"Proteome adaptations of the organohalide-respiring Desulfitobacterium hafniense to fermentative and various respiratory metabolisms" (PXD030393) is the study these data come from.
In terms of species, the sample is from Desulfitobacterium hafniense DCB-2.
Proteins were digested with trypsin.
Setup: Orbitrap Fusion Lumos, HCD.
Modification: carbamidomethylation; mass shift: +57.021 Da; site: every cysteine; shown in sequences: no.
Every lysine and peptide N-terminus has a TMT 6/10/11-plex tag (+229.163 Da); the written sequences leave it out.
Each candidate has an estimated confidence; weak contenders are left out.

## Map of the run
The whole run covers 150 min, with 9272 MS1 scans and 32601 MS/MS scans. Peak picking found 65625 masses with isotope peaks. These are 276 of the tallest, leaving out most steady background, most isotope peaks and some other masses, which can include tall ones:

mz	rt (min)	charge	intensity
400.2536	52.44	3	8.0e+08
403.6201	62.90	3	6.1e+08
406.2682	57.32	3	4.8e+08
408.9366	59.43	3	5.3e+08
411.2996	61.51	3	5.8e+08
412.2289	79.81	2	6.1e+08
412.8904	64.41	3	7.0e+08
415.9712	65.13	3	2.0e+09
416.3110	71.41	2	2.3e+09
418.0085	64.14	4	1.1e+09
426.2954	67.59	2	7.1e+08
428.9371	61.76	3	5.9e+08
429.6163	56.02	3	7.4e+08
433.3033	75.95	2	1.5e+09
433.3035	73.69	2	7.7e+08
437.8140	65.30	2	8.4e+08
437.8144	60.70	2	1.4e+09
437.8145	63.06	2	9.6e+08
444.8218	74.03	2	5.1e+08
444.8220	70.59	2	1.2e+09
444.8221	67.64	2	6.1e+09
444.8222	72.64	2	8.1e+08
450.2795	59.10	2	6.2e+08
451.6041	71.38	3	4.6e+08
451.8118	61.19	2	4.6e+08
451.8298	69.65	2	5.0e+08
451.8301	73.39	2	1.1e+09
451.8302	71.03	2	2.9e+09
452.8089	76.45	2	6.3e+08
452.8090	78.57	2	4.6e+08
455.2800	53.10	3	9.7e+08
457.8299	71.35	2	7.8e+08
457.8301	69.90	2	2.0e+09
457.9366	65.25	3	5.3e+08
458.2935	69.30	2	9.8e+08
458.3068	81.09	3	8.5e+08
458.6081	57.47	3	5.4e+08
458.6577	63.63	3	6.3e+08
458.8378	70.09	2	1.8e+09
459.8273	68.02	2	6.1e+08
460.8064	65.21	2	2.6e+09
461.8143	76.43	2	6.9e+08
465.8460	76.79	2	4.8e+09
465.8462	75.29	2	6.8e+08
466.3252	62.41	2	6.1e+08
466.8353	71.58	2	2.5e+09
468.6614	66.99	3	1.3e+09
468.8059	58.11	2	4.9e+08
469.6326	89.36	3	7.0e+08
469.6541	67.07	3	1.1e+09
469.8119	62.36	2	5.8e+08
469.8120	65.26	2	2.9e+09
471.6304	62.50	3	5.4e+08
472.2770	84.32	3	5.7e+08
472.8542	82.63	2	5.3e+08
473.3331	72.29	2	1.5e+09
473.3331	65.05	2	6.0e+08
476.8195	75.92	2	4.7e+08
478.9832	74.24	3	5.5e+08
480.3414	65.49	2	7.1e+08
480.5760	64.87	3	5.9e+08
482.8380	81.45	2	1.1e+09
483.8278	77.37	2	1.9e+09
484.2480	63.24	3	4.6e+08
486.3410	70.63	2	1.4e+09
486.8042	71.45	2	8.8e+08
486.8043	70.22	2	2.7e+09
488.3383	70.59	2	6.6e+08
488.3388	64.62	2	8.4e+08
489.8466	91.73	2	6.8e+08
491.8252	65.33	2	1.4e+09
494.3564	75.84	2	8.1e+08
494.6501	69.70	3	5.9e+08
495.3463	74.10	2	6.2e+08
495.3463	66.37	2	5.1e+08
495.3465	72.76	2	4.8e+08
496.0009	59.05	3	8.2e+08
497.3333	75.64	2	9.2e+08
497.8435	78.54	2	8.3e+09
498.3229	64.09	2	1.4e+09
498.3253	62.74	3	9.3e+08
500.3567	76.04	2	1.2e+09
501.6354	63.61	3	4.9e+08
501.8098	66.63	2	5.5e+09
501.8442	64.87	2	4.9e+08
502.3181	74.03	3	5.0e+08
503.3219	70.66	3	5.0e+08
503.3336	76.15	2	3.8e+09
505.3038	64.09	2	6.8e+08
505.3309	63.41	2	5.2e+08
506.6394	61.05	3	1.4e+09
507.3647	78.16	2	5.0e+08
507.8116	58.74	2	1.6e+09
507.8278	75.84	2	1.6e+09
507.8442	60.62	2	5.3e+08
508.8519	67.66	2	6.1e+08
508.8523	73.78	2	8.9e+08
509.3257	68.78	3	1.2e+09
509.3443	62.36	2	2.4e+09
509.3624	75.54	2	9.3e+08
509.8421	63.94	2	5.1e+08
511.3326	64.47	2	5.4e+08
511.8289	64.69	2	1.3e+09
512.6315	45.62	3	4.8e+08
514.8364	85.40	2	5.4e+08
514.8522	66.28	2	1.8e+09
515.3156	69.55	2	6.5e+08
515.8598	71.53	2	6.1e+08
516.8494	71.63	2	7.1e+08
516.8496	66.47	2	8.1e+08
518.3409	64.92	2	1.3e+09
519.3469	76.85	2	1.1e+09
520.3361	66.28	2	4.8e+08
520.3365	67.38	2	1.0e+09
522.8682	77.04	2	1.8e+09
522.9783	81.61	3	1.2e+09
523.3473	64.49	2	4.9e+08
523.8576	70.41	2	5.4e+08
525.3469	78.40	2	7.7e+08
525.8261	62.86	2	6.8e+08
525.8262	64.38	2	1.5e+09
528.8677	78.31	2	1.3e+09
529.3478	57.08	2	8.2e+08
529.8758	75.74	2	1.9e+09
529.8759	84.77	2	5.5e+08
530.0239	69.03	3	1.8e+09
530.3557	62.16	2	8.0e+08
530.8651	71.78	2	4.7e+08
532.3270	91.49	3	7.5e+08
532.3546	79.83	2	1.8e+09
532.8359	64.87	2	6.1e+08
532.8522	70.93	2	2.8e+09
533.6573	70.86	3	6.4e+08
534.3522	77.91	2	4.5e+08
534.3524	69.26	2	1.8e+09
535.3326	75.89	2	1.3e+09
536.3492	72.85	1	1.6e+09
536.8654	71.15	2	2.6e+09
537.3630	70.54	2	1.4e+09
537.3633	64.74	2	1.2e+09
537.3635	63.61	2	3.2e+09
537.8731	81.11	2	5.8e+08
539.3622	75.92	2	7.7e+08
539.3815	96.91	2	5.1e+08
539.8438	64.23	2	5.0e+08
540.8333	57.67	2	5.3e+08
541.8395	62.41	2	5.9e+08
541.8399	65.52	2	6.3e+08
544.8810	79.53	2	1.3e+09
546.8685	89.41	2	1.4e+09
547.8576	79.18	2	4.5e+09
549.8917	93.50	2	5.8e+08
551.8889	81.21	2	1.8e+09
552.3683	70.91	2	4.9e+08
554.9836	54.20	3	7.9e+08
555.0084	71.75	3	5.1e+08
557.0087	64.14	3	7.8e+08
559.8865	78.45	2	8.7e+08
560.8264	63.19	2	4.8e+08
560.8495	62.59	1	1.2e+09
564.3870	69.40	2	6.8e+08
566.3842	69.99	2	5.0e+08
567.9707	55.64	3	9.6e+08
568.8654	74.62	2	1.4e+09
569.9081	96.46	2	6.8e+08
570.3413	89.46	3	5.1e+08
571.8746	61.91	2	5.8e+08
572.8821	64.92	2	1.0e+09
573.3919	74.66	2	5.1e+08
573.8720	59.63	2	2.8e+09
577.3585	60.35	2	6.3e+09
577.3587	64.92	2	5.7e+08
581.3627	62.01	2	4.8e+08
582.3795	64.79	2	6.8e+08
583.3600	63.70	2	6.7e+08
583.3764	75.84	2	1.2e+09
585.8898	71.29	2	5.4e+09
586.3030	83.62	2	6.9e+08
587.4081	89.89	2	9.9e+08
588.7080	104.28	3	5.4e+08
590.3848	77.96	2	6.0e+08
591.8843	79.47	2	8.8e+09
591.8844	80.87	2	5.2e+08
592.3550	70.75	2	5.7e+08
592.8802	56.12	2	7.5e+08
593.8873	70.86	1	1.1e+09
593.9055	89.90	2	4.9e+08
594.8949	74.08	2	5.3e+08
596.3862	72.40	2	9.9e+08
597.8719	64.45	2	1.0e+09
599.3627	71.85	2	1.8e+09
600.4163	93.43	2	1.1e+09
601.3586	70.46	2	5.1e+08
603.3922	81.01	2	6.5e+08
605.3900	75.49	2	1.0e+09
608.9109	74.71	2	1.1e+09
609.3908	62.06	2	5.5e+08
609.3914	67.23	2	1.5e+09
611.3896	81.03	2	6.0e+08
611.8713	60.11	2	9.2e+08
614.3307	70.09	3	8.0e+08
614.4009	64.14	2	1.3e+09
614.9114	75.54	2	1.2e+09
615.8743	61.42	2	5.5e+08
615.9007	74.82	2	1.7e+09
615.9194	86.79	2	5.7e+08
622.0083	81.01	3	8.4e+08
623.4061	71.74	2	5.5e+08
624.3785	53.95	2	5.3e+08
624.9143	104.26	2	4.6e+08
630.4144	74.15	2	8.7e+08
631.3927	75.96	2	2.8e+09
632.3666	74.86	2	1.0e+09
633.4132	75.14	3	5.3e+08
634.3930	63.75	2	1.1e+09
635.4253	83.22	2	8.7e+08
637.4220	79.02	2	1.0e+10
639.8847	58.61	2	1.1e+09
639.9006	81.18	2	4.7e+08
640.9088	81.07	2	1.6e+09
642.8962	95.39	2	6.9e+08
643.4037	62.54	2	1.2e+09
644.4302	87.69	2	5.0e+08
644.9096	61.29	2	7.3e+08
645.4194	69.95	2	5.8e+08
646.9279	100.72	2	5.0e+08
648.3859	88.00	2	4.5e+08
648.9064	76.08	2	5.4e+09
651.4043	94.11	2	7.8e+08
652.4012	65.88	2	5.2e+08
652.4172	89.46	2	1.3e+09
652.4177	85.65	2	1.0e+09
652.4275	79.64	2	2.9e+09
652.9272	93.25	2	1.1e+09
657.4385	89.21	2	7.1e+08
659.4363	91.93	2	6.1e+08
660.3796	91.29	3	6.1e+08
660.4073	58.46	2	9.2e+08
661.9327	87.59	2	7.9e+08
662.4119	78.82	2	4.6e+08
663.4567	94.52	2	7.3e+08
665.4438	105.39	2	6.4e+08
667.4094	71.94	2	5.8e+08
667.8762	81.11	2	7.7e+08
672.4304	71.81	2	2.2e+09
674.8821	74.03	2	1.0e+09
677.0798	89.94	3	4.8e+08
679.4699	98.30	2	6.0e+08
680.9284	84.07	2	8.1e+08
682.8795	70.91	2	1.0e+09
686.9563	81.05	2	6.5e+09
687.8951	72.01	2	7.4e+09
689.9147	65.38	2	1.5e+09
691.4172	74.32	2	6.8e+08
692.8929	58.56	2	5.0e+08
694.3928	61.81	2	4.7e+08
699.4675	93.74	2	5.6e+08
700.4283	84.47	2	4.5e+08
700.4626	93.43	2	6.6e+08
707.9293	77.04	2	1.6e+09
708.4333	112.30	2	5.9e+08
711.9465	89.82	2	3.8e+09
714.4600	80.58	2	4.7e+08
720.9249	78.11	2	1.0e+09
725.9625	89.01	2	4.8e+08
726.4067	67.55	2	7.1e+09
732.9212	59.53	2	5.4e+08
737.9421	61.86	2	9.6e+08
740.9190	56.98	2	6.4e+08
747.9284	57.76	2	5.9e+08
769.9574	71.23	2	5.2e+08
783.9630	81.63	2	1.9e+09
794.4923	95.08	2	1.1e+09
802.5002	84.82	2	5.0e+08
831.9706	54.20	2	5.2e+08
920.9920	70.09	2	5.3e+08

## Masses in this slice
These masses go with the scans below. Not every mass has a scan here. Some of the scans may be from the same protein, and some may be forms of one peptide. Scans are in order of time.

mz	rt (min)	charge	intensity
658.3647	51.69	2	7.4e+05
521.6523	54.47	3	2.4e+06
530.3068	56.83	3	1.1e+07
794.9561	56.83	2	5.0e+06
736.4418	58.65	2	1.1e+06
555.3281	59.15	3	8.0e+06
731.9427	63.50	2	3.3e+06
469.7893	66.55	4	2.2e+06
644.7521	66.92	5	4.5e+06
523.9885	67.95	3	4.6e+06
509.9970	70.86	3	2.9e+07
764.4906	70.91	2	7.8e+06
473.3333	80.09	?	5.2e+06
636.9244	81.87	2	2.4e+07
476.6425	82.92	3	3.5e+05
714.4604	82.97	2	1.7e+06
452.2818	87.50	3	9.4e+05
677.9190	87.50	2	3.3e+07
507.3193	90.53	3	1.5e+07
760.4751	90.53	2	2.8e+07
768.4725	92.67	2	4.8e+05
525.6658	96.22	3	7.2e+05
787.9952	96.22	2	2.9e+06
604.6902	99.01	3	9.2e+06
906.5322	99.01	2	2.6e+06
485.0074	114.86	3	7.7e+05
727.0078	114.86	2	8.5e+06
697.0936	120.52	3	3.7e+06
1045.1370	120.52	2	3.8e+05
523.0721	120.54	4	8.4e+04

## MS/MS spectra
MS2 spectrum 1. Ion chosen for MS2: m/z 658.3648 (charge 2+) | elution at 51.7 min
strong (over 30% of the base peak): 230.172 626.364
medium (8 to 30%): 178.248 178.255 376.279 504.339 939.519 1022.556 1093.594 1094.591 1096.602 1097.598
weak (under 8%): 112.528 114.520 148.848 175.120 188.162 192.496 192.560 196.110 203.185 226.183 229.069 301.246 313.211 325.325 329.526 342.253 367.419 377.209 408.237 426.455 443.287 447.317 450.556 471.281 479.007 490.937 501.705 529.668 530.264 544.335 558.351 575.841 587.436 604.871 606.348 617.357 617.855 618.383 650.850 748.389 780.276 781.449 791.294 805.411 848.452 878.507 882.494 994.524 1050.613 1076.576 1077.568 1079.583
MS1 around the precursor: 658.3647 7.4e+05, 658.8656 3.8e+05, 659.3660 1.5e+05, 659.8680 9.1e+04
Putative IDs:
  M[+15.9949]GTYNGAK (confidence 90%)
Source protein: Glycosyl transferase family 2 (Dhaf_4473, B8FWH7)
Peak assignments: 230.172: cleaved tag; 376.279: y(1); 377.209: b(1); 447.317: y(2); 471.281: b(3)-CH4SO; 504.339: y(3); 618.383: y(4); 626.364: precursor-CH4SO++; 748.389: b(5)-CH4SO; 781.449: y(5); 805.411: b(6)-CH4SO; 882.494: y(6); 939.519: y(7)

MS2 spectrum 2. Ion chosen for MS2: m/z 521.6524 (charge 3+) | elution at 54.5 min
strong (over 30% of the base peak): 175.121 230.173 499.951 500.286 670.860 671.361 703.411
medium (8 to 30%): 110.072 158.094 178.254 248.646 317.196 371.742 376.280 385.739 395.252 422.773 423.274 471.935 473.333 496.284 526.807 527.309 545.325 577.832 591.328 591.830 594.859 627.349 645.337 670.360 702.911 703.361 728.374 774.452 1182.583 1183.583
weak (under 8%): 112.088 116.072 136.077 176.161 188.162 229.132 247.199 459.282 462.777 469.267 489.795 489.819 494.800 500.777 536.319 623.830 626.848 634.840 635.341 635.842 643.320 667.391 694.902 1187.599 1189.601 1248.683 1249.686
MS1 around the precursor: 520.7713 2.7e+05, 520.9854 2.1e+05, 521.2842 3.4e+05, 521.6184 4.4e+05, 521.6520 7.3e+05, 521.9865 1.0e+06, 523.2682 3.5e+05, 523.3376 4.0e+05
Putative IDs:
  SKDQATVISR (confidence 99%)
Source protein: ABC transporter, CydDC cysteine exporter (CydDC-E) family, permease/ATP-binding protein CydD (Dhaf_1312, B8G250)
Peak assignments: 112.088: imm R-NH3; 158.094: y(1)-NH3; 175.121: y(1); 230.173: cleaved tag; 395.252: b(3)++; 459.282: b(4)++; 494.800: b(5)++; 536.319: b(6)-H2O++; 545.325: b(6)++; 594.859: b(7)++; 774.452: y(7)

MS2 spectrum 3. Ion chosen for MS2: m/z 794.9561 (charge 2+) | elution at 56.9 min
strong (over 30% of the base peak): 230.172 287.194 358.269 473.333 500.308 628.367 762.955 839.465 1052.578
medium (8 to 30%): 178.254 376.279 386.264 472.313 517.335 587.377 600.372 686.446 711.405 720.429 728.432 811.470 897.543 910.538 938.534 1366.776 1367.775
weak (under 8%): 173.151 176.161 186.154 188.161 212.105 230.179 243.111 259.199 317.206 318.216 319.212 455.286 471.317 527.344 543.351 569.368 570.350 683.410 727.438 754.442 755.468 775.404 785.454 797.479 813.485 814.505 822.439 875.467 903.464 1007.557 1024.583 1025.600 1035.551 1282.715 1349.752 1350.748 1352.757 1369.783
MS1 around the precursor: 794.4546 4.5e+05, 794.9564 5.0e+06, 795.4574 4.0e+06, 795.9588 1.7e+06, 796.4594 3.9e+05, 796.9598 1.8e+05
Putative IDs:
  GVNQM[+15.9949]QVNPK (confidence 99%)
Source protein: Type II secretion system protein E (Dhaf_3555, B8FQB2)
Peak assignments: 212.105: internal-NP; 230.172: cleaved tag; 243.111: internal-NQ; 259.199: a(1); 287.194: b(1); 358.269: a(2); 376.279: y(1); 386.264: b(2); 472.313: a(3); 473.333: y(2); 500.308: b(3); 569.368: y(3)-H2O; 570.350: y(3)-NH3; 587.377: y(3); 600.372: a(4); 628.367: b(4); 686.446: y(4); 711.405: b(5)-CH4SO; 762.955: precursor-CH4SO++; 775.404: b(5); 797.479: y(5)-NH3; 814.505: y(5); 839.465: b(6)-CH4SO; 875.467: a(6); 897.543: y(6)-CH4SO; 903.464: b(6); 938.534: b(7)-CH4SO; 1025.600: y(7)-CH4SO; 1052.578: b(8)-CH4SO

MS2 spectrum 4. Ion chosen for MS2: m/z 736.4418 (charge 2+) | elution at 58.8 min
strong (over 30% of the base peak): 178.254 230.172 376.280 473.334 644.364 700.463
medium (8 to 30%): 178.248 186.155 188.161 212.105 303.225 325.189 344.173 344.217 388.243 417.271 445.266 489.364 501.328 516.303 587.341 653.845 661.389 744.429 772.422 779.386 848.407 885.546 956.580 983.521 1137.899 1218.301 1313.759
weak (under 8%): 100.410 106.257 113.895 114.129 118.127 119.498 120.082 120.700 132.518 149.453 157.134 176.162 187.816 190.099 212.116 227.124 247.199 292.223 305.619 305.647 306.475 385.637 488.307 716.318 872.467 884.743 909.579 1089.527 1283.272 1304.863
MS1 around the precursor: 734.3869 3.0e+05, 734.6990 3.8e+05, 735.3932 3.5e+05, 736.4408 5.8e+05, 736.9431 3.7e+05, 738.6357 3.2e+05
Putative IDs:
  NTAAGQPNIK (confidence 99%)
Source protein: HTH cro/C1-type domain-containing protein (Dhaf_4949, B8G0K6)
Peak assignments: 230.172: cleaved tag; 325.189: internal-PNI; 344.217: b(1); 376.280: y(1); 417.271: a(2); 445.266: b(2); 488.307: a(3); 489.364: y(2); 516.303: b(3); 587.341: b(4); 644.364: b(5); 700.463: y(4); 744.429: a(6); 772.422: b(6); 885.546: y(6); 956.580: y(7); 983.521: b(8)

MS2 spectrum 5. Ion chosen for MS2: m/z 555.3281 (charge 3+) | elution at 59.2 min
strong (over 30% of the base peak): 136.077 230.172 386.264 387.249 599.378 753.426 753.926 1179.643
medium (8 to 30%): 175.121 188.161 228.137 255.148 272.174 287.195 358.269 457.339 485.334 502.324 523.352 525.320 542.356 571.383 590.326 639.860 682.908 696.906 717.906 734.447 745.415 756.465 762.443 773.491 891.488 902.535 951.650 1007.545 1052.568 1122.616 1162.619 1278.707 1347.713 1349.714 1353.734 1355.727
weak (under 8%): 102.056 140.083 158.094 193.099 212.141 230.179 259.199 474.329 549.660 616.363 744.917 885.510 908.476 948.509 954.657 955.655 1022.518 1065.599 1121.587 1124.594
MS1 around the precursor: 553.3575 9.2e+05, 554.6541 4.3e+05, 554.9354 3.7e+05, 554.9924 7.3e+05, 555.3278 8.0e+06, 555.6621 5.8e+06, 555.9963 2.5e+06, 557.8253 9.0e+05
Putative IDs:
  GVVGGYEGSKPR (confidence 99%)
Source protein: Cell divisionFtsK/SpoIIIE (Dhaf_2954, B8FYQ4)
Peak assignments: 102.056: imm E; 136.077: imm Y; 158.094: y(1)-NH3; 175.121: y(1); 230.172: cleaved tag; 255.148: y(2)-NH3; 259.199: a(1); 272.174: y(2); 287.195: b(1); 358.269: a(2); 386.264: b(2); 387.249: y(5)++; 457.339: a(3); 485.334: b(3); 502.324: internal-GSK; 542.356: b(4); 571.383: a(5); 590.326: y(9)++; 599.378: b(5); 639.860: y(10)++; 696.906: b(10)++; 734.447: a(6); 756.465: y(5)-NH3; 762.443: b(6); 773.491: y(5); 885.510: y(6)-NH3; 891.488: b(7); 902.535: y(6); 948.509: b(8); 1065.599: y(7); 1122.616: y(8); 1162.619: y(9)-NH3; 1179.643: y(9); 1278.707: y(10)

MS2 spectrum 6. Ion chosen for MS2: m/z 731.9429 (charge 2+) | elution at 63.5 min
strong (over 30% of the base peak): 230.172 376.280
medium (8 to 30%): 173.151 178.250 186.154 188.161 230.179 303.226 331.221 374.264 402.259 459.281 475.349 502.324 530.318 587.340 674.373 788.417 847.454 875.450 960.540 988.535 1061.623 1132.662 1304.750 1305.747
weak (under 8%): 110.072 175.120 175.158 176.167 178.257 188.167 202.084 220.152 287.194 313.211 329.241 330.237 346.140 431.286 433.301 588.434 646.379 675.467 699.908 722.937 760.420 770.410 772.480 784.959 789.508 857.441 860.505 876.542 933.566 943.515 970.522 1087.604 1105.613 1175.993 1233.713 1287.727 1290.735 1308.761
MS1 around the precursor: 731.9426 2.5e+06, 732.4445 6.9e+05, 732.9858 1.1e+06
Putative IDs:
  TAGAGSNSLVK (confidence 99%)
Source protein: Acyltransferase 3 (Dhaf_3644, B8FQX4)
Peak assignments: 202.084: internal-SN; 230.172: cleaved tag; 303.226: a(1); 331.221: b(1); 346.140: internal-GSNS; 374.264: a(2); 376.280: y(1); 402.259: b(2); 431.286: a(3); 459.281: b(3); 475.349: y(2); 502.324: a(4); 530.318: b(4); 587.340: b(5); 588.434: y(3); 646.379: a(6); 674.373: b(6); 675.467: y(4); 722.937: precursor-H2O++; 760.420: a(7); 770.410: b(7)-H2O; 772.480: y(5)-NH3; 788.417: b(7); 789.508: y(5); 847.454: a(8); 857.441: b(8)-H2O; 875.450: b(8); 876.542: y(6); 933.566: y(7); 960.540: a(9); 970.522: b(9)-H2O; 988.535: b(9); 1061.623: y(9); 1087.604: b(10); 1132.662: y(10)

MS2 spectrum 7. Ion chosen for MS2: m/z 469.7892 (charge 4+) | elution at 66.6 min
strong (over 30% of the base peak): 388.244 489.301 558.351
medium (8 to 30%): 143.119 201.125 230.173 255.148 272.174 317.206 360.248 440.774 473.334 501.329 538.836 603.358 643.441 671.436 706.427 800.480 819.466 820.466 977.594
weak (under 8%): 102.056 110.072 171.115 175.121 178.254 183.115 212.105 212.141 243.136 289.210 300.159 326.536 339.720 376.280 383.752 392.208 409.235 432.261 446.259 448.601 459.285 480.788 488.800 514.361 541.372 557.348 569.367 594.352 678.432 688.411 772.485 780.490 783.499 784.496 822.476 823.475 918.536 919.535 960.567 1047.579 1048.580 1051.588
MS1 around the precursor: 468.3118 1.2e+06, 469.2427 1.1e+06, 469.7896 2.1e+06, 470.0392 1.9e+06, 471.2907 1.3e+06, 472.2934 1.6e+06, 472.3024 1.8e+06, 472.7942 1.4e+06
Putative IDs:
  SAIGIEVPNKHPR (confidence 99%)
Source protein: Cell divisionFtsK/SpoIIIE (Dhaf_2954, B8FYQ4)
Peak assignments: 102.056: imm E; 110.072: imm H; 143.119: internal-IG-CO; 171.115: internal-IG; 175.121: y(1); 212.105: internal-PN; 230.173: cleaved tag; 243.136: internal-IE; 255.148: y(2)-NH3; 272.174: y(2); 289.210: a(1); 300.159: internal-GIE; 317.206: b(1); 326.536: y(6)+++; 360.248: a(2); 383.752: y(4)++; 388.244: b(2); 392.208: y(3)-NH3; 409.235: y(3); 432.261: y(5)-NH3++; 440.774: y(5)++; 473.334: a(3); 480.788: y(6)-NH3++; 489.301: y(6)++; 501.329: b(3); 538.836: y(7)++; 558.351: b(4); 569.367: internal-PNK; 594.352: y(8)-H2O++; 603.358: y(8)++; 643.441: a(5); 671.436: b(5); 688.411: y(10)++; 706.427: internal-PNKH; 772.485: a(6); 800.480: b(6); 960.567: y(6)-NH3; 977.594: y(6)

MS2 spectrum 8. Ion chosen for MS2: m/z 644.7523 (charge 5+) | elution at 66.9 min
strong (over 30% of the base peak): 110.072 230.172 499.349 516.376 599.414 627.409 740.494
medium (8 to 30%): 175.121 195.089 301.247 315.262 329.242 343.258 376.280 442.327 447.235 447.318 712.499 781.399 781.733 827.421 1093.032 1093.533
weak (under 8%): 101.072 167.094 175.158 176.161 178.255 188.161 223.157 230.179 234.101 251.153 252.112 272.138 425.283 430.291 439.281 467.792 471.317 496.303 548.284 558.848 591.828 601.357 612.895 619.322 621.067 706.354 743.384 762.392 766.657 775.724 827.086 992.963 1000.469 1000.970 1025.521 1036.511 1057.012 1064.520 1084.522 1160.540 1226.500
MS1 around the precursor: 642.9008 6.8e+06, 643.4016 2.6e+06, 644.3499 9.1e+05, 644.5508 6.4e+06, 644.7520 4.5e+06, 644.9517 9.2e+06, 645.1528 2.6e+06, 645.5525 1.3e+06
Putative IDs: none found

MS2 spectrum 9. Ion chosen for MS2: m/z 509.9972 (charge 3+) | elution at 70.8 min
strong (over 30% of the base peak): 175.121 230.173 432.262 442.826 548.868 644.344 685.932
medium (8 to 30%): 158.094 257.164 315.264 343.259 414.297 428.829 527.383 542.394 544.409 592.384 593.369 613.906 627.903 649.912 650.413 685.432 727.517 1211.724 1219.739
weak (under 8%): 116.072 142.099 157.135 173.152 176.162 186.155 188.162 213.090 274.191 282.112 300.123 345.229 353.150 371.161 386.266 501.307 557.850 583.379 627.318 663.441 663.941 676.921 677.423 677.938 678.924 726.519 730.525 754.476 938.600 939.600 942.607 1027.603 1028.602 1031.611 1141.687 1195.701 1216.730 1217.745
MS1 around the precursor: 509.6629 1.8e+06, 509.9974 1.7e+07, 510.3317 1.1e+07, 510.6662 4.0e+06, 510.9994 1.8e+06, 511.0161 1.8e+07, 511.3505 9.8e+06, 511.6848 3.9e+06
Putative IDs:
  IALKPDSAVR (confidence 99%)
Source protein: UvrABC system protein A (uvrA, B8FYX7)
Peak assignments: 158.094: y(1)-NH3; 175.121: y(1); 213.090: internal-PD; 230.173: cleaved tag; 257.164: y(2)-NH3; 274.191: y(2); 282.112: internal-PDS-H2O; 300.123: internal-PDS; 315.264: a(1); 343.259: b(1); 345.229: y(3); 371.161: internal-PDSA; 414.297: b(2); 432.262: y(4); 442.826: b(4)++; 501.307: y(7)++; 527.383: b(3); 542.394: internal-ALK; 548.868: b(6)++; 557.850: y(8)++; 583.379: b(7)-H2O++; 592.384: b(7)++; 593.369: y(9)++; 627.318: y(6)-NH3; 627.903: b(8)++; 644.344: y(6)

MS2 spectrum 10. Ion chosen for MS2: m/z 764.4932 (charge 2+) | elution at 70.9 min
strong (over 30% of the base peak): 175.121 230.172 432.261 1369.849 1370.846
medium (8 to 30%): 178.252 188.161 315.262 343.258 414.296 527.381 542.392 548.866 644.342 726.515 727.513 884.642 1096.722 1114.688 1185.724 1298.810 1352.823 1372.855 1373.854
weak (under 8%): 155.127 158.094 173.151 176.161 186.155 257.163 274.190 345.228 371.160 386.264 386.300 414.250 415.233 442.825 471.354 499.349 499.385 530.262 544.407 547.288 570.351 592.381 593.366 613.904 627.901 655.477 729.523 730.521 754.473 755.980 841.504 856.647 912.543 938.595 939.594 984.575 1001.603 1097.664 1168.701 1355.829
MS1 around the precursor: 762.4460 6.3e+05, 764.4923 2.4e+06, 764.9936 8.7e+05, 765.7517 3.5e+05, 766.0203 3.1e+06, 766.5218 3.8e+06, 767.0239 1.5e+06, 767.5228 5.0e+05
Same neutral mass as scan 9, in a different charge state and at about the same time. Recurring here: scan 9's b(7)++, b(8)++, y(1), y(2), y(3), y(4), y(6) and y(9)++.
Putative IDs:
  IALKPDSAVR (confidence 99%)
Source protein: UvrABC system protein A (uvrA, B8FYX7)
Peak assignments: 158.094: y(1)-NH3; 175.121: y(1); 230.172: cleaved tag; 257.163: y(2)-NH3; 274.190: y(2); 315.262: a(1); 343.258: b(1); 345.228: y(3); 371.160: internal-PDSA; 386.300: a(2); 414.250: y(4)-H2O; 414.296: b(2); 415.233: y(4)-NH3; 432.261: y(4); 471.354: internal-LK; 499.385: a(3); 527.381: b(3); 530.262: y(5)-NH3; 542.392: internal-ALK; 547.288: y(5); 548.866: b(6)++; 570.351: internal-KPD; 592.381: b(7)++; 593.366: y(9)++; 627.901: b(8)++; 644.342: y(6); 755.980: precursor-NH3++; 856.647: a(4); 884.642: b(4); 984.575: y(7)-NH3; 1001.603: y(7); 1096.722: b(6); 1097.664: y(8)-NH3; 1114.688: y(8); 1168.701: y(9)-NH3; 1185.724: y(9)

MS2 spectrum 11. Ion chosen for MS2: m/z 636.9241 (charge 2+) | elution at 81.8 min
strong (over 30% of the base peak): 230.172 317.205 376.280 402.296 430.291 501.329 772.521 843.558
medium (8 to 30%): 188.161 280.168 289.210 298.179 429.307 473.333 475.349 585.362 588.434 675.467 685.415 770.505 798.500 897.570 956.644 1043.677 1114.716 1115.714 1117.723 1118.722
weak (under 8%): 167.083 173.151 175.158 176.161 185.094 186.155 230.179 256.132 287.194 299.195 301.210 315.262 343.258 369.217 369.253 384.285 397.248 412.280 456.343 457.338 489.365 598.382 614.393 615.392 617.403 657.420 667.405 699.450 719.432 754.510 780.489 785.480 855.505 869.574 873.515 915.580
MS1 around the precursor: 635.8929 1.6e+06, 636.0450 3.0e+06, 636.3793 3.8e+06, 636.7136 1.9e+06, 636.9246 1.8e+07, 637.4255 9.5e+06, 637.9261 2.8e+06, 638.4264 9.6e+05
Putative IDs:
  SIAPSLVK (confidence 99%)
Source protein: Cell divisionFtsK/SpoIIIE (Dhaf_2954, B8FYQ4)
Peak assignments: 167.083: internal-PS-H2O; 185.094: internal-PS; 230.172: cleaved tag; 256.132: internal-APS; 280.168: internal-PSL-H2O; 289.210: a(1); 298.179: internal-PSL; 317.205: b(1); 369.217: internal-IAPS; 376.280: y(1); 397.248: internal-PSLV; 402.296: a(2); 412.280: b(2)-H2O; 430.291: b(2); 457.338: y(2)-H2O; 473.333: a(3); 475.349: y(2); 501.329: b(3); 588.434: y(3); 598.382: b(4); 657.420: a(5); 667.405: b(5)-H2O; 675.467: y(4); 685.415: b(5); 754.510: y(5)-H2O; 770.505: a(6); 772.521: y(5); 780.489: b(6)-H2O; 798.500: b(6); 843.558: y(6); 869.574: a(7); 897.570: b(7); 956.644: y(7)

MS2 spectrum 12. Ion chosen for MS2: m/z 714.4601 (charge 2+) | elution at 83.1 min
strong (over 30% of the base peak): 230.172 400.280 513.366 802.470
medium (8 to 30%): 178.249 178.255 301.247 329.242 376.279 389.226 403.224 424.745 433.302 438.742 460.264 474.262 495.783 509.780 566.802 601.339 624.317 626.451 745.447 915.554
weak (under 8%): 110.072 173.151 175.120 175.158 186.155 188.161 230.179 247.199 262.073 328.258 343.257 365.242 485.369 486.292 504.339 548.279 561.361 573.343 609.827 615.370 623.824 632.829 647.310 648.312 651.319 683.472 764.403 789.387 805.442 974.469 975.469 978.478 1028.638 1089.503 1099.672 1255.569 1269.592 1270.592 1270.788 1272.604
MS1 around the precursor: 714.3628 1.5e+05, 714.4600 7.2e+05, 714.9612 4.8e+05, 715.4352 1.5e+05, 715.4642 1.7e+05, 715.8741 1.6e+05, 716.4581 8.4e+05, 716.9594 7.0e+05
Putative IDs:
  VALIGPSGAGK (confidence 99%)
Source protein: ABC transporter, CydDC cysteine exporter (CydDC-E) family, permease/ATP-binding protein CydD (Dhaf_1312, B8G250)
Peak assignments: 230.172: cleaved tag; 301.247: a(1); 329.242: b(1); 376.279: y(1); 400.280: b(2); 433.302: y(2); 485.369: a(3); 504.339: y(3); 513.366: b(3); 561.361: y(4); 626.451: b(4); 683.472: b(5); 745.447: y(6); 802.470: y(7); 915.554: y(8); 1028.638: y(9); 1099.672: y(10)

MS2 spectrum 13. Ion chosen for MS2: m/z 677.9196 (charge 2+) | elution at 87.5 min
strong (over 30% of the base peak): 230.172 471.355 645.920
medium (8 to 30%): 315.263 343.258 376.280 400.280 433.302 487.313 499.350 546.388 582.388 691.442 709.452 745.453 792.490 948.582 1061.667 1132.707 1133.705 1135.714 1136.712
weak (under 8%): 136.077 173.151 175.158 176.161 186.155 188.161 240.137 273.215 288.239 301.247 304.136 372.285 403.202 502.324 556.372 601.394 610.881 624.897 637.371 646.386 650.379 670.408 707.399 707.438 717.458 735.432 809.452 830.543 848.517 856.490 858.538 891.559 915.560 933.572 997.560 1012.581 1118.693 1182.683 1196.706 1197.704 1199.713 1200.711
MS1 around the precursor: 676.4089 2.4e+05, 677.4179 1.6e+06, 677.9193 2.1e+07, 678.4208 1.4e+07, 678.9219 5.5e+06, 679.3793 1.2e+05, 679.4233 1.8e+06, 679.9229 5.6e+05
Putative IDs:
  IGVM[+15.9949]YLGK (confidence 99%)
Source protein: Oligopeptide/dipeptide ABC transporter, ATPase subunit (Dhaf_3017, B8FZX9)
Peak assignments: 136.077: imm Y; 230.172: cleaved tag; 304.136: internal-GVM[+15.9949]; 315.263: a(1); 343.258: b(1); 372.285: a(2); 376.280: y(1); 400.280: b(2); 433.302: y(2); 471.355: a(3); 499.350: b(3); 546.388: y(3); 582.388: b(4)-CH4SO; 645.920: precursor-CH4SO++; 646.386: b(4); 691.442: y(4)-H2O; 709.452: y(4); 745.453: b(5)-CH4SO; 792.490: y(5)-CH4SO; 809.452: b(5); 856.490: y(5); 858.538: b(6)-CH4SO; 891.559: y(6)-CH4SO; 915.560: b(7)-CH4SO; 948.582: y(7)-CH4SO; 1012.581: y(7)

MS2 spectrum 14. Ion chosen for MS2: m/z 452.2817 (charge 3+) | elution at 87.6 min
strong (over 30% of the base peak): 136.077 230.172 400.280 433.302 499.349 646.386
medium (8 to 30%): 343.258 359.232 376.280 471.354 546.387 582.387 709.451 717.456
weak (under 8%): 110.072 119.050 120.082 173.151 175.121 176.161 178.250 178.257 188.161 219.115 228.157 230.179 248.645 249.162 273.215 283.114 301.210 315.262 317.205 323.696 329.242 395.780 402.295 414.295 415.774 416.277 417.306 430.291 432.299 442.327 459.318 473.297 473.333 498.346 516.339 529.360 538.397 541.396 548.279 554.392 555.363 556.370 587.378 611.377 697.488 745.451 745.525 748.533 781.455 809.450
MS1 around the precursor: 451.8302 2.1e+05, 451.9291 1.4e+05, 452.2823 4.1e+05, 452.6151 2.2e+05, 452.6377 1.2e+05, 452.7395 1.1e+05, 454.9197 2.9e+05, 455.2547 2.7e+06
Same neutral mass as scan 13, in a different charge state and at about the same time. Shared peaks include scan 13's b(2), b(3), b(4), b(5), y(1), y(2), y(3) and y(4).
Putative IDs:
  IGVM[+15.9949]YLGK (confidence 99%)
Source protein: Oligopeptide/dipeptide ABC transporter, ATPase subunit (Dhaf_3017, B8FZX9)
Peak assignments: 136.077: imm Y; 230.172: cleaved tag; 315.262: a(1); 343.258: b(1); 376.280: y(1); 400.280: b(2); 416.277: y(2)-NH3; 433.302: y(2); 471.354: a(3); 499.349: b(3); 529.360: y(3)-NH3; 546.387: y(3); 582.387: b(4)-CH4SO; 646.386: b(4); 709.451: y(4); 745.451: b(5)-CH4SO; 781.455: a(5); 809.450: b(5)

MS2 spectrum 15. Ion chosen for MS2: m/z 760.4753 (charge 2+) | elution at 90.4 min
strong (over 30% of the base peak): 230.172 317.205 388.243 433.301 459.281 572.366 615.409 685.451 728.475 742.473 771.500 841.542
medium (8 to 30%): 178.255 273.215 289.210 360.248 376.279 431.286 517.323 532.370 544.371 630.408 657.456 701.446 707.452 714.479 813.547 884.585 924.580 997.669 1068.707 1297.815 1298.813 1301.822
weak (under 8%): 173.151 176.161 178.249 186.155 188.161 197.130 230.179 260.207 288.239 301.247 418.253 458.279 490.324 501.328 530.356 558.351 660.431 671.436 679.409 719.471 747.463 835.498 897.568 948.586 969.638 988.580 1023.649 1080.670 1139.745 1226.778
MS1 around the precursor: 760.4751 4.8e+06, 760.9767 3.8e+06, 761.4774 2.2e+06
Putative IDs:
  SAALLGVM[+15.9949]VGK (confidence 99%)
Source protein: 33 kDa chaperonin (hslO, B8FS68)
Peak assignments: 230.172: cleaved tag; 289.210: a(1); 317.205: b(1); 360.248: a(2); 376.279: y(1); 388.243: b(2); 418.253: y(6)++; 431.286: a(3); 433.301: y(2); 459.281: b(3); 532.370: y(3); 544.371: a(4); 572.366: b(4); 615.409: y(4)-CH4SO; 657.456: a(5); 679.409: y(4); 685.451: b(5); 714.479: a(6); 728.475: precursor-CH4SO++; 742.473: b(6); 771.500: y(6)-CH4SO; 813.547: a(7); 835.498: y(6); 841.542: b(7); 884.585: y(7)-CH4SO; 924.580: b(8)-CH4SO; 948.586: y(7); 988.580: b(8); 997.669: y(8)-CH4SO; 1023.649: b(9)-CH4SO; 1068.707: y(9)-CH4SO; 1080.670: b(10)-CH4SO; 1139.745: y(10)-CH4SO

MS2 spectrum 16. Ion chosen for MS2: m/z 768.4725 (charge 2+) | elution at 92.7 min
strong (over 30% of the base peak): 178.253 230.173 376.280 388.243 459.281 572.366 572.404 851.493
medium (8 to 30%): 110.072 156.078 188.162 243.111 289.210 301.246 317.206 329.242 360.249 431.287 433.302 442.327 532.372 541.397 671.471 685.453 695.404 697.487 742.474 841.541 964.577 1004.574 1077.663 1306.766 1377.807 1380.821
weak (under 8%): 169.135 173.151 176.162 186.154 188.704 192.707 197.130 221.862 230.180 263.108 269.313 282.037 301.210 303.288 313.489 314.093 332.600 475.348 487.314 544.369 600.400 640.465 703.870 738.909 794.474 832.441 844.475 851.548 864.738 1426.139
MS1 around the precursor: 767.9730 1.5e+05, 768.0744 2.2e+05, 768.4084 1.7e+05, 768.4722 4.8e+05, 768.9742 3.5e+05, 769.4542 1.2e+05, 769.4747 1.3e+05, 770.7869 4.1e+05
Compared with scan 15, the neutral mass is about 15.99 Da heavier. Recurring here: scan 15's b(3), b(4), b(5), b(6), b(7), y(1), y(2) and y(3). Moved by the same mass: that scan's b(8) to 1004.574, y(4) to 695.404, y(6) to 851.493, y(7) to 964.577.
Putative IDs:
  SAALLGVM[+31.9898]VGK (confidence 90%)
Source protein: 33 kDa chaperonin (hslO, B8FS68)
Peak assignments: 230.173: cleaved tag; 263.108: internal-VM[+31.9898]; 289.210: a(1); 317.206: b(1); 360.249: a(2); 376.280: y(1); 388.243: b(2); 431.287: a(3); 433.302: y(2); 459.281: b(3); 532.372: y(3); 544.369: a(4); 572.366: b(4); 685.453: b(5); 695.404: y(4); 742.474: b(6); 794.474: y(5); 841.541: b(7); 851.493: y(6); 964.577: y(7); 1004.574: b(8); 1077.663: y(8)

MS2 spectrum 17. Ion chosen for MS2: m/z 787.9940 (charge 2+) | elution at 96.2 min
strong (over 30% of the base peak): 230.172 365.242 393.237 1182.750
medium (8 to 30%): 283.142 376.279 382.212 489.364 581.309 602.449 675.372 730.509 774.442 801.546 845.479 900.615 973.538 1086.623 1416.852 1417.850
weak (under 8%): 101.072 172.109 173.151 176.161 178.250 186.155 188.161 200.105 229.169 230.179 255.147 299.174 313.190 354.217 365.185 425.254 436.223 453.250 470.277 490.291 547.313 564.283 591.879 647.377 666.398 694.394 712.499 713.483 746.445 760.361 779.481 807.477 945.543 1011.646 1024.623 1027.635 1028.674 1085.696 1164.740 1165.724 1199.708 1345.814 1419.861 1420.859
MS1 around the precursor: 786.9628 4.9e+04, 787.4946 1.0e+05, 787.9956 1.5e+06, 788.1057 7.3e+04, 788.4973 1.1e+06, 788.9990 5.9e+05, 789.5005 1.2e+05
Putative IDs:
  YPGQVAQLLK (confidence 99%)
Source protein: Cell divisionFtsK/SpoIIIE (Dhaf_2954, B8FYQ4)
Peak assignments: 101.072: imm Q; 172.109: internal-AQ-CO; 200.105: internal-AQ; 230.172: cleaved tag; 283.142: internal-PGQ; 299.174: internal-QVA; 313.190: internal-AQL; 365.242: a(1); 376.279: y(1); 382.212: internal-PGQV; 393.237: b(1); 453.250: internal-PGQVA; 489.364: y(2); 490.291: b(2); 547.313: b(3); 581.309: internal-PGQVAQ; 591.879: y(9)++; 602.449: y(3); 647.377: a(4); 675.372: b(4); 712.499: y(4)-H2O; 713.483: y(4)-NH3; 730.509: y(4); 746.445: a(5); 774.442: b(5); 779.481: precursor-NH3++; 801.546: y(5); 845.479: b(6); 900.615: y(6); 945.543: a(7); 973.538: b(7); 1011.646: y(7)-NH3; 1028.674: y(7); 1085.696: y(8); 1086.623: b(8); 1165.724: y(9)-NH3; 1182.750: y(9); 1199.708: b(9)

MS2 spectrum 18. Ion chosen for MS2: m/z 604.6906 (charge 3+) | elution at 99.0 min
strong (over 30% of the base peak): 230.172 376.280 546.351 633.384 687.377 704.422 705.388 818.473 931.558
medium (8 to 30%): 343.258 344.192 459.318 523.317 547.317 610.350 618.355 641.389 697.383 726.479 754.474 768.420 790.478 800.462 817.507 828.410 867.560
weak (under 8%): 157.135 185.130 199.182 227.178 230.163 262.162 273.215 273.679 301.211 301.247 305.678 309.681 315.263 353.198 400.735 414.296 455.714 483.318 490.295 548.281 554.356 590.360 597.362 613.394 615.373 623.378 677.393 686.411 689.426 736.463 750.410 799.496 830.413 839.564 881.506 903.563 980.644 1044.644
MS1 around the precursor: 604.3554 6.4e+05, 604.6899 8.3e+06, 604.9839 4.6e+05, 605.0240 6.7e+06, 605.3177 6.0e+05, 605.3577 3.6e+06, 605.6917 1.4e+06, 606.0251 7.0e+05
Putative IDs:
  LM[+15.9949]GASLLLASSM[+15.9949]K (confidence 99%)
Source protein: 33 kDa chaperonin (hslO, B8FS68)
Peak assignments: 157.135: internal-LA-CO; 185.130: internal-LA; 199.182: internal-LL-CO; 227.178: internal-LL; 230.163: y(2)-CH4SO++; 230.172: cleaved tag; 262.162: y(2)++; 273.679: y(3)-CH4SO++; 305.678: y(3)++; 315.263: a(1); 343.258: b(1); 376.280: y(1); 459.318: y(2)-CH4SO; 483.318: b(3)-CH4SO; 490.295: b(2); 523.317: y(2); 546.351: y(3)-CH4SO; 547.317: b(3); 554.356: b(4)-CH4SO; 590.360: a(4); 610.350: y(3); 618.355: b(4); 633.384: y(4)-CH4SO; 641.389: b(5)-CH4SO; 677.393: a(5); 687.377: b(5)-H2O; 697.383: y(4); 704.422: y(5)-CH4SO; 705.388: b(5); 750.410: y(5)-H2O; 754.474: b(6)-CH4SO; 768.420: y(5); 790.478: a(6); 800.462: b(6)-H2O; 817.507: y(6)-CH4SO; 818.473: b(6); 867.560: b(7)-CH4SO; 881.506: y(6); 903.563: a(7); 931.558: b(7); 980.644: b(8)-CH4SO; 1044.644: b(8)

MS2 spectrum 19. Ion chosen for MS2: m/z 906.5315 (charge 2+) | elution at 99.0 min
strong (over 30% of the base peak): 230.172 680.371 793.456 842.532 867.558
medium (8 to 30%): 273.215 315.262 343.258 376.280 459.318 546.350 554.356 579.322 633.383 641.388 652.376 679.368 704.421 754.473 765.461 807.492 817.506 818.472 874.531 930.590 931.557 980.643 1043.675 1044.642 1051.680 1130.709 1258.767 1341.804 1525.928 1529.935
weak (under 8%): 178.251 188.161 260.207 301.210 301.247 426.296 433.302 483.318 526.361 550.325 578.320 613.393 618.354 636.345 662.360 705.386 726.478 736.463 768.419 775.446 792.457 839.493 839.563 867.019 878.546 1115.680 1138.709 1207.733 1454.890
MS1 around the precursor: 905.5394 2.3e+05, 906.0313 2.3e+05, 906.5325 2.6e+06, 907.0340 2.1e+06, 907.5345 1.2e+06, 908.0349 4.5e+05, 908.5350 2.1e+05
The same neutral mass as scan 18, at another charge and at about the same time. The peaks in common include scan 18's b(1), b(4), b(5), b(6), b(7), b(8), y(1) and y(5).
Putative IDs:
  LM[+15.9949]GASLLLASSM[+15.9949]K (confidence 90%)
Source protein: 33 kDa chaperonin (hslO, B8FS68)
Peak assignments: 230.172: cleaved tag; 315.262: a(1); 343.258: b(1); 376.280: y(1); 426.296: b(2)-CH4SO; 459.318: y(2)-CH4SO; 483.318: b(3)-CH4SO; 546.350: y(3)-CH4SO; 554.356: b(4)-CH4SO; 618.354: b(4); 633.383: y(4)-CH4SO; 641.388: b(5)-CH4SO; 679.368: y(4)-H2O; 704.421: y(5)-CH4SO; 705.386: b(5); 754.473: b(6)-CH4SO; 768.419: y(5); 817.506: y(6)-CH4SO; 818.472: b(6); 867.558: b(7)-CH4SO; 874.531: precursor-CH4SO++; 930.590: y(7)-CH4SO; 931.557: b(7); 980.643: b(8)-CH4SO; 1043.675: y(8)-CH4SO; 1044.642: b(8); 1051.680: b(9)-CH4SO; 1115.680: b(9); 1130.709: y(9)-CH4SO; 1138.709: b(10)-CH4SO; 1258.767: y(11)-CH4SO

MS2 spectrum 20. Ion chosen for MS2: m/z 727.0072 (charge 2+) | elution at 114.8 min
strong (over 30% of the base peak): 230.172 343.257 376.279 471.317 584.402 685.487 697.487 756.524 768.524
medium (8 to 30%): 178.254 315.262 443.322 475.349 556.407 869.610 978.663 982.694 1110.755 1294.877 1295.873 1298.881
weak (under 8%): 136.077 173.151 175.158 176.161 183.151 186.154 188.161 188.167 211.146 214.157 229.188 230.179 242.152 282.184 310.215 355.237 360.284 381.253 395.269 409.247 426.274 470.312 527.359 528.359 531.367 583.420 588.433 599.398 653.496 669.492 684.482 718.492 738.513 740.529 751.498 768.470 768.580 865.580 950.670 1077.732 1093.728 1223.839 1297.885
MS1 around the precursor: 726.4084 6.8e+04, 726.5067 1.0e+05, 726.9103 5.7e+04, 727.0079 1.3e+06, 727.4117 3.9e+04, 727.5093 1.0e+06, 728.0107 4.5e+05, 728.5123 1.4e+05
Putative IDs:
  LQILAPLVK (confidence 99%)
Source protein: UvrABC system protein A (uvrA, B8FYX7)
Peak assignments: 183.151: internal-PL-CO; 211.146: internal-PL; 214.157: internal-QI-CO; 230.172: cleaved tag; 242.152: internal-QI; 282.184: internal-LAP; 310.215: internal-PLV; 315.262: a(1); 343.257: b(1); 355.237: internal-QIL; 376.279: y(1); 381.253: internal-APLV; 395.269: internal-ILAP; 426.274: internal-QILA; 443.322: a(2); 471.317: b(2); 475.349: y(2); 556.407: a(3); 584.402: b(3); 588.433: y(3); 669.492: a(4); 685.487: y(4); 697.487: b(4); 718.492: precursor-NH3++; 740.529: a(5); 751.498: b(5)-NH3; 756.524: y(5); 768.524: b(5); 865.580: b(6); 869.610: y(6); 950.670: a(7); 978.663: b(7); 982.694: y(7); 1077.732: b(8); 1093.728: y(8)-NH3; 1110.755: y(8)

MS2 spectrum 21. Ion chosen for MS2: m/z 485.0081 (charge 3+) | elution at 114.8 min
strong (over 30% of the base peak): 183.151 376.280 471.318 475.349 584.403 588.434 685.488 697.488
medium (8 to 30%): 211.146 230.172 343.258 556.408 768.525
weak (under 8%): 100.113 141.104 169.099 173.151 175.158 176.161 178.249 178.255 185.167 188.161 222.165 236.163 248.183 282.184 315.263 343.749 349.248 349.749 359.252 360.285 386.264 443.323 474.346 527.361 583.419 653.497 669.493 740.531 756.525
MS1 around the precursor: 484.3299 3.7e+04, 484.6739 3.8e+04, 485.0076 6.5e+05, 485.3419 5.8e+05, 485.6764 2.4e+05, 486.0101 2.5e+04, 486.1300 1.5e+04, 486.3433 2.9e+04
The same neutral mass as scan 20, at another charge and at about the same time. The peaks in common include that scan's b(3), b(4), b(5), y(1), y(2), y(3), y(4) and y(5).
Putative IDs:
  LQILAPLVK (confidence 99%)
Source protein: UvrABC system protein A (uvrA, B8FYX7)
Peak assignments: 141.104: internal-AP-CO; 169.099: internal-AP; 183.151: internal-PL-CO; 211.146: internal-PL; 230.172: cleaved tag; 282.184: internal-LAP; 315.263: a(1); 343.258: b(1); 359.252: y(1)-NH3; 376.280: y(1); 443.323: a(2); 471.318: b(2); 475.349: y(2); 556.408: a(3); 584.403: b(3); 588.434: y(3); 669.493: a(4); 685.488: y(4); 697.488: b(4); 740.531: a(5); 756.525: y(5); 768.525: b(5)

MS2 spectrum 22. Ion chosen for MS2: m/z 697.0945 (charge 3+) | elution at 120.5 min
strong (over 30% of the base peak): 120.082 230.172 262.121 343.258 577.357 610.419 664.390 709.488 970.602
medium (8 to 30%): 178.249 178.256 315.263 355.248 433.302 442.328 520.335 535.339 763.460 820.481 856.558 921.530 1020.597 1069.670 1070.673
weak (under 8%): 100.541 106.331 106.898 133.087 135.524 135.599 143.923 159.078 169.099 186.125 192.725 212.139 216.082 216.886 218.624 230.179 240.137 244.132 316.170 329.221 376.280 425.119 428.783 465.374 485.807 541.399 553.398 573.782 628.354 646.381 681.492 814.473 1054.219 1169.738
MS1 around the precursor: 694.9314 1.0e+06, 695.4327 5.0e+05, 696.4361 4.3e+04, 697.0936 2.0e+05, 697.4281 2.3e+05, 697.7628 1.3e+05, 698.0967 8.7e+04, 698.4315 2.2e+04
Putative IDs:
  IPLGVFNVVTGVSGSGK (confidence 99%)
Source protein: UvrABC system protein A (uvrA, B8FYX7)
Peak assignments: 120.082: imm F; 159.078: internal-TG; 230.172: cleaved tag; 244.132: internal-GVS; 262.121: internal-FN; 315.263: a(1); 343.258: b(1); 376.280: y(1); 433.302: y(2); 520.335: y(3); 553.398: b(3); 577.357: y(4); 610.419: b(4); 628.354: internal-PLGVFN; 646.381: y(5)-H2O; 664.390: y(5); 681.492: a(5); 709.488: b(5); 763.460: y(6); 820.481: y(7); 856.558: b(6); 921.530: y(8); 970.602: b(7); 1020.597: y(9); 1069.670: b(8)

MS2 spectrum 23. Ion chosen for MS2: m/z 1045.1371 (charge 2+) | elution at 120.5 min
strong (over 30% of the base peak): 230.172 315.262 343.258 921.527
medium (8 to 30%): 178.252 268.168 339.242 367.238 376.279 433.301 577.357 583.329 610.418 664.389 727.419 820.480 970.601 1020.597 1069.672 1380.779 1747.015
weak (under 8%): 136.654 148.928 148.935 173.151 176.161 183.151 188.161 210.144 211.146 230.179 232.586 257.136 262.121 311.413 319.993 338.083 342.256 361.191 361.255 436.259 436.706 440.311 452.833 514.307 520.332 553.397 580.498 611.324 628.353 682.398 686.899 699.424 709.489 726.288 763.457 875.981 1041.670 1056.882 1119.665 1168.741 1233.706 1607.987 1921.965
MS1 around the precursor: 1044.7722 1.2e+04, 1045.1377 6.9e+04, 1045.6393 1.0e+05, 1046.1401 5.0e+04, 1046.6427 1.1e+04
The same neutral mass as scan 22, at another charge and at about the same time. Shared peaks include scan 22's y(2), y(3), y(4), y(5), y(6), y(7), y(8) and y(9).
Putative IDs:
  IPLGVFNVVTGVSGSGK (confidence 99%)
Source protein: UvrABC system protein A (uvrA, B8FYX7)
Peak assignments: 183.151: internal-PL-CO; 211.146: internal-PL; 230.172: cleaved tag; 262.121: internal-FN; 268.168: internal-PLG; 315.262: a(1); 343.258: b(1); 361.191: internal-VFN; 367.238: internal-PLGV; 376.279: y(1); 433.301: y(2); 440.311: b(2); 514.307: internal-PLGVF; 520.332: y(3); 553.397: b(3); 577.357: y(4); 610.418: b(4); 628.353: internal-PLGVFN; 664.389: y(5); 709.489: b(5); 763.457: y(6); 820.480: y(7); 921.527: y(8); 970.601: b(7); 1020.597: y(9); 1041.670: a(8); 1069.672: b(8); 1119.665: y(10); 1168.741: b(9); 1233.706: y(11); 1380.779: y(12); 1747.015: y(16)

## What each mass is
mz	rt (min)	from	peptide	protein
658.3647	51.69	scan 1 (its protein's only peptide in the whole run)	M[+15.9949]GTYNGAK	Glycosyl transferase family 2 (B8FWH7) (rests on one peptide)
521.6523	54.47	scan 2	SKDQATVISR	ABC transporter, CydDC cysteine exporter (CydDC-E) family, permease/ATP-binding protein CydD (B8G250)
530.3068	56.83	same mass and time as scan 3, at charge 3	GVNQM[+15.9949]QVNPK	Type II secretion system protein E (B8FQB2)
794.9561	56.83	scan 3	GVNQM[+15.9949]QVNPK	Type II secretion system protein E (B8FQB2)
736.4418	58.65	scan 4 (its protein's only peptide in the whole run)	NTAAGQPNIK	HTH cro/C1-type domain-containing protein (B8G0K6) (rests on one peptide)
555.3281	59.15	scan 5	GVVGGYEGSKPR	Cell divisionFtsK/SpoIIIE (B8FYQ4)
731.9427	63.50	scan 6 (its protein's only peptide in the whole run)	TAGAGSNSLVK	Acyltransferase 3 (B8FQX4) (rests on one peptide)
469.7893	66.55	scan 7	SAIGIEVPNKHPR	Cell divisionFtsK/SpoIIIE (B8FYQ4)
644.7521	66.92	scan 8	unlabelled	-
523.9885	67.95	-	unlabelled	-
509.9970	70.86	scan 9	IALKPDSAVR	uvrA
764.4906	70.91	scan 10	IALKPDSAVR	uvrA
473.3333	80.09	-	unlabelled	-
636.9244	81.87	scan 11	SIAPSLVK	Cell divisionFtsK/SpoIIIE (B8FYQ4)
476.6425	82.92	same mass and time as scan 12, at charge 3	VALIGPSGAGK	ABC transporter, CydDC cysteine exporter (CydDC-E) family, permease/ATP-binding protein CydD (B8G250)
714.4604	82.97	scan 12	VALIGPSGAGK	ABC transporter, CydDC cysteine exporter (CydDC-E) family, permease/ATP-binding protein CydD (B8G250)
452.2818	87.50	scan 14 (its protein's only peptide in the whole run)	IGVM[+15.9949]YLGK	Oligopeptide/dipeptide ABC transporter, ATPase subunit (B8FZX9) (rests on one peptide)
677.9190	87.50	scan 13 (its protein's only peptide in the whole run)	IGVM[+15.9949]YLGK	Oligopeptide/dipeptide ABC transporter, ATPase subunit (B8FZX9) (rests on one peptide)
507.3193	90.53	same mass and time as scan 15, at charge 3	SAALLGVM[+15.9949]VGK	hslO
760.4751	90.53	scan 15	SAALLGVM[+15.9949]VGK	hslO
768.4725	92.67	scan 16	SAALLGVM[+31.9898]VGK	hslO
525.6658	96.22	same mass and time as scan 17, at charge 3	YPGQVAQLLK	Cell divisionFtsK/SpoIIIE (B8FYQ4)
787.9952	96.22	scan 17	YPGQVAQLLK	Cell divisionFtsK/SpoIIIE (B8FYQ4)
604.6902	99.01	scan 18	LM[+15.9949]GASLLLASSM[+15.9949]K	hslO
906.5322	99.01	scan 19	LM[+15.9949]GASLLLASSM[+15.9949]K	hslO
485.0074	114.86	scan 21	LQILAPLVK	uvrA
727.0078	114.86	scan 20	LQILAPLVK	uvrA
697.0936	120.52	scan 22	IPLGVFNVVTGVSGSGK	uvrA
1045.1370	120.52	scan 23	IPLGVFNVVTGVSGSGK	uvrA
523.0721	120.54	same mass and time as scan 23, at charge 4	IPLGVFNVVTGVSGSGK	uvrA

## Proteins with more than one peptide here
- Scans 2 and 12: 2 peptides of ABC transporter, CydDC cysteine exporter (CydDC-E) family, permease/ATP-binding protein CydD (Dhaf_1312, B8G250). These scans cover residues 214-223 and 378-388 of its 589 residues.
- Scans 5, 7, 11 and 17: 4 peptides of Cell divisionFtsK/SpoIIIE (Dhaf_2954, B8FYQ4). These scans cover residues 219-228, 287-294, 486-498 and 849-860 of its 874 residues.
- Scans 9, 10, 20, 21, 22 and 23: 3 peptides of UvrABC system protein A (uvrA, B8FYX7). These scans cover residues 150-158, 209-218 and 629-645 of its 940 residues.
- Scans 15, 16, 18 and 19: 2 peptides of 33 kDa chaperonin (hslO, B8FS68). These scans cover residues 50-62 and 159-169 of its 294 residues.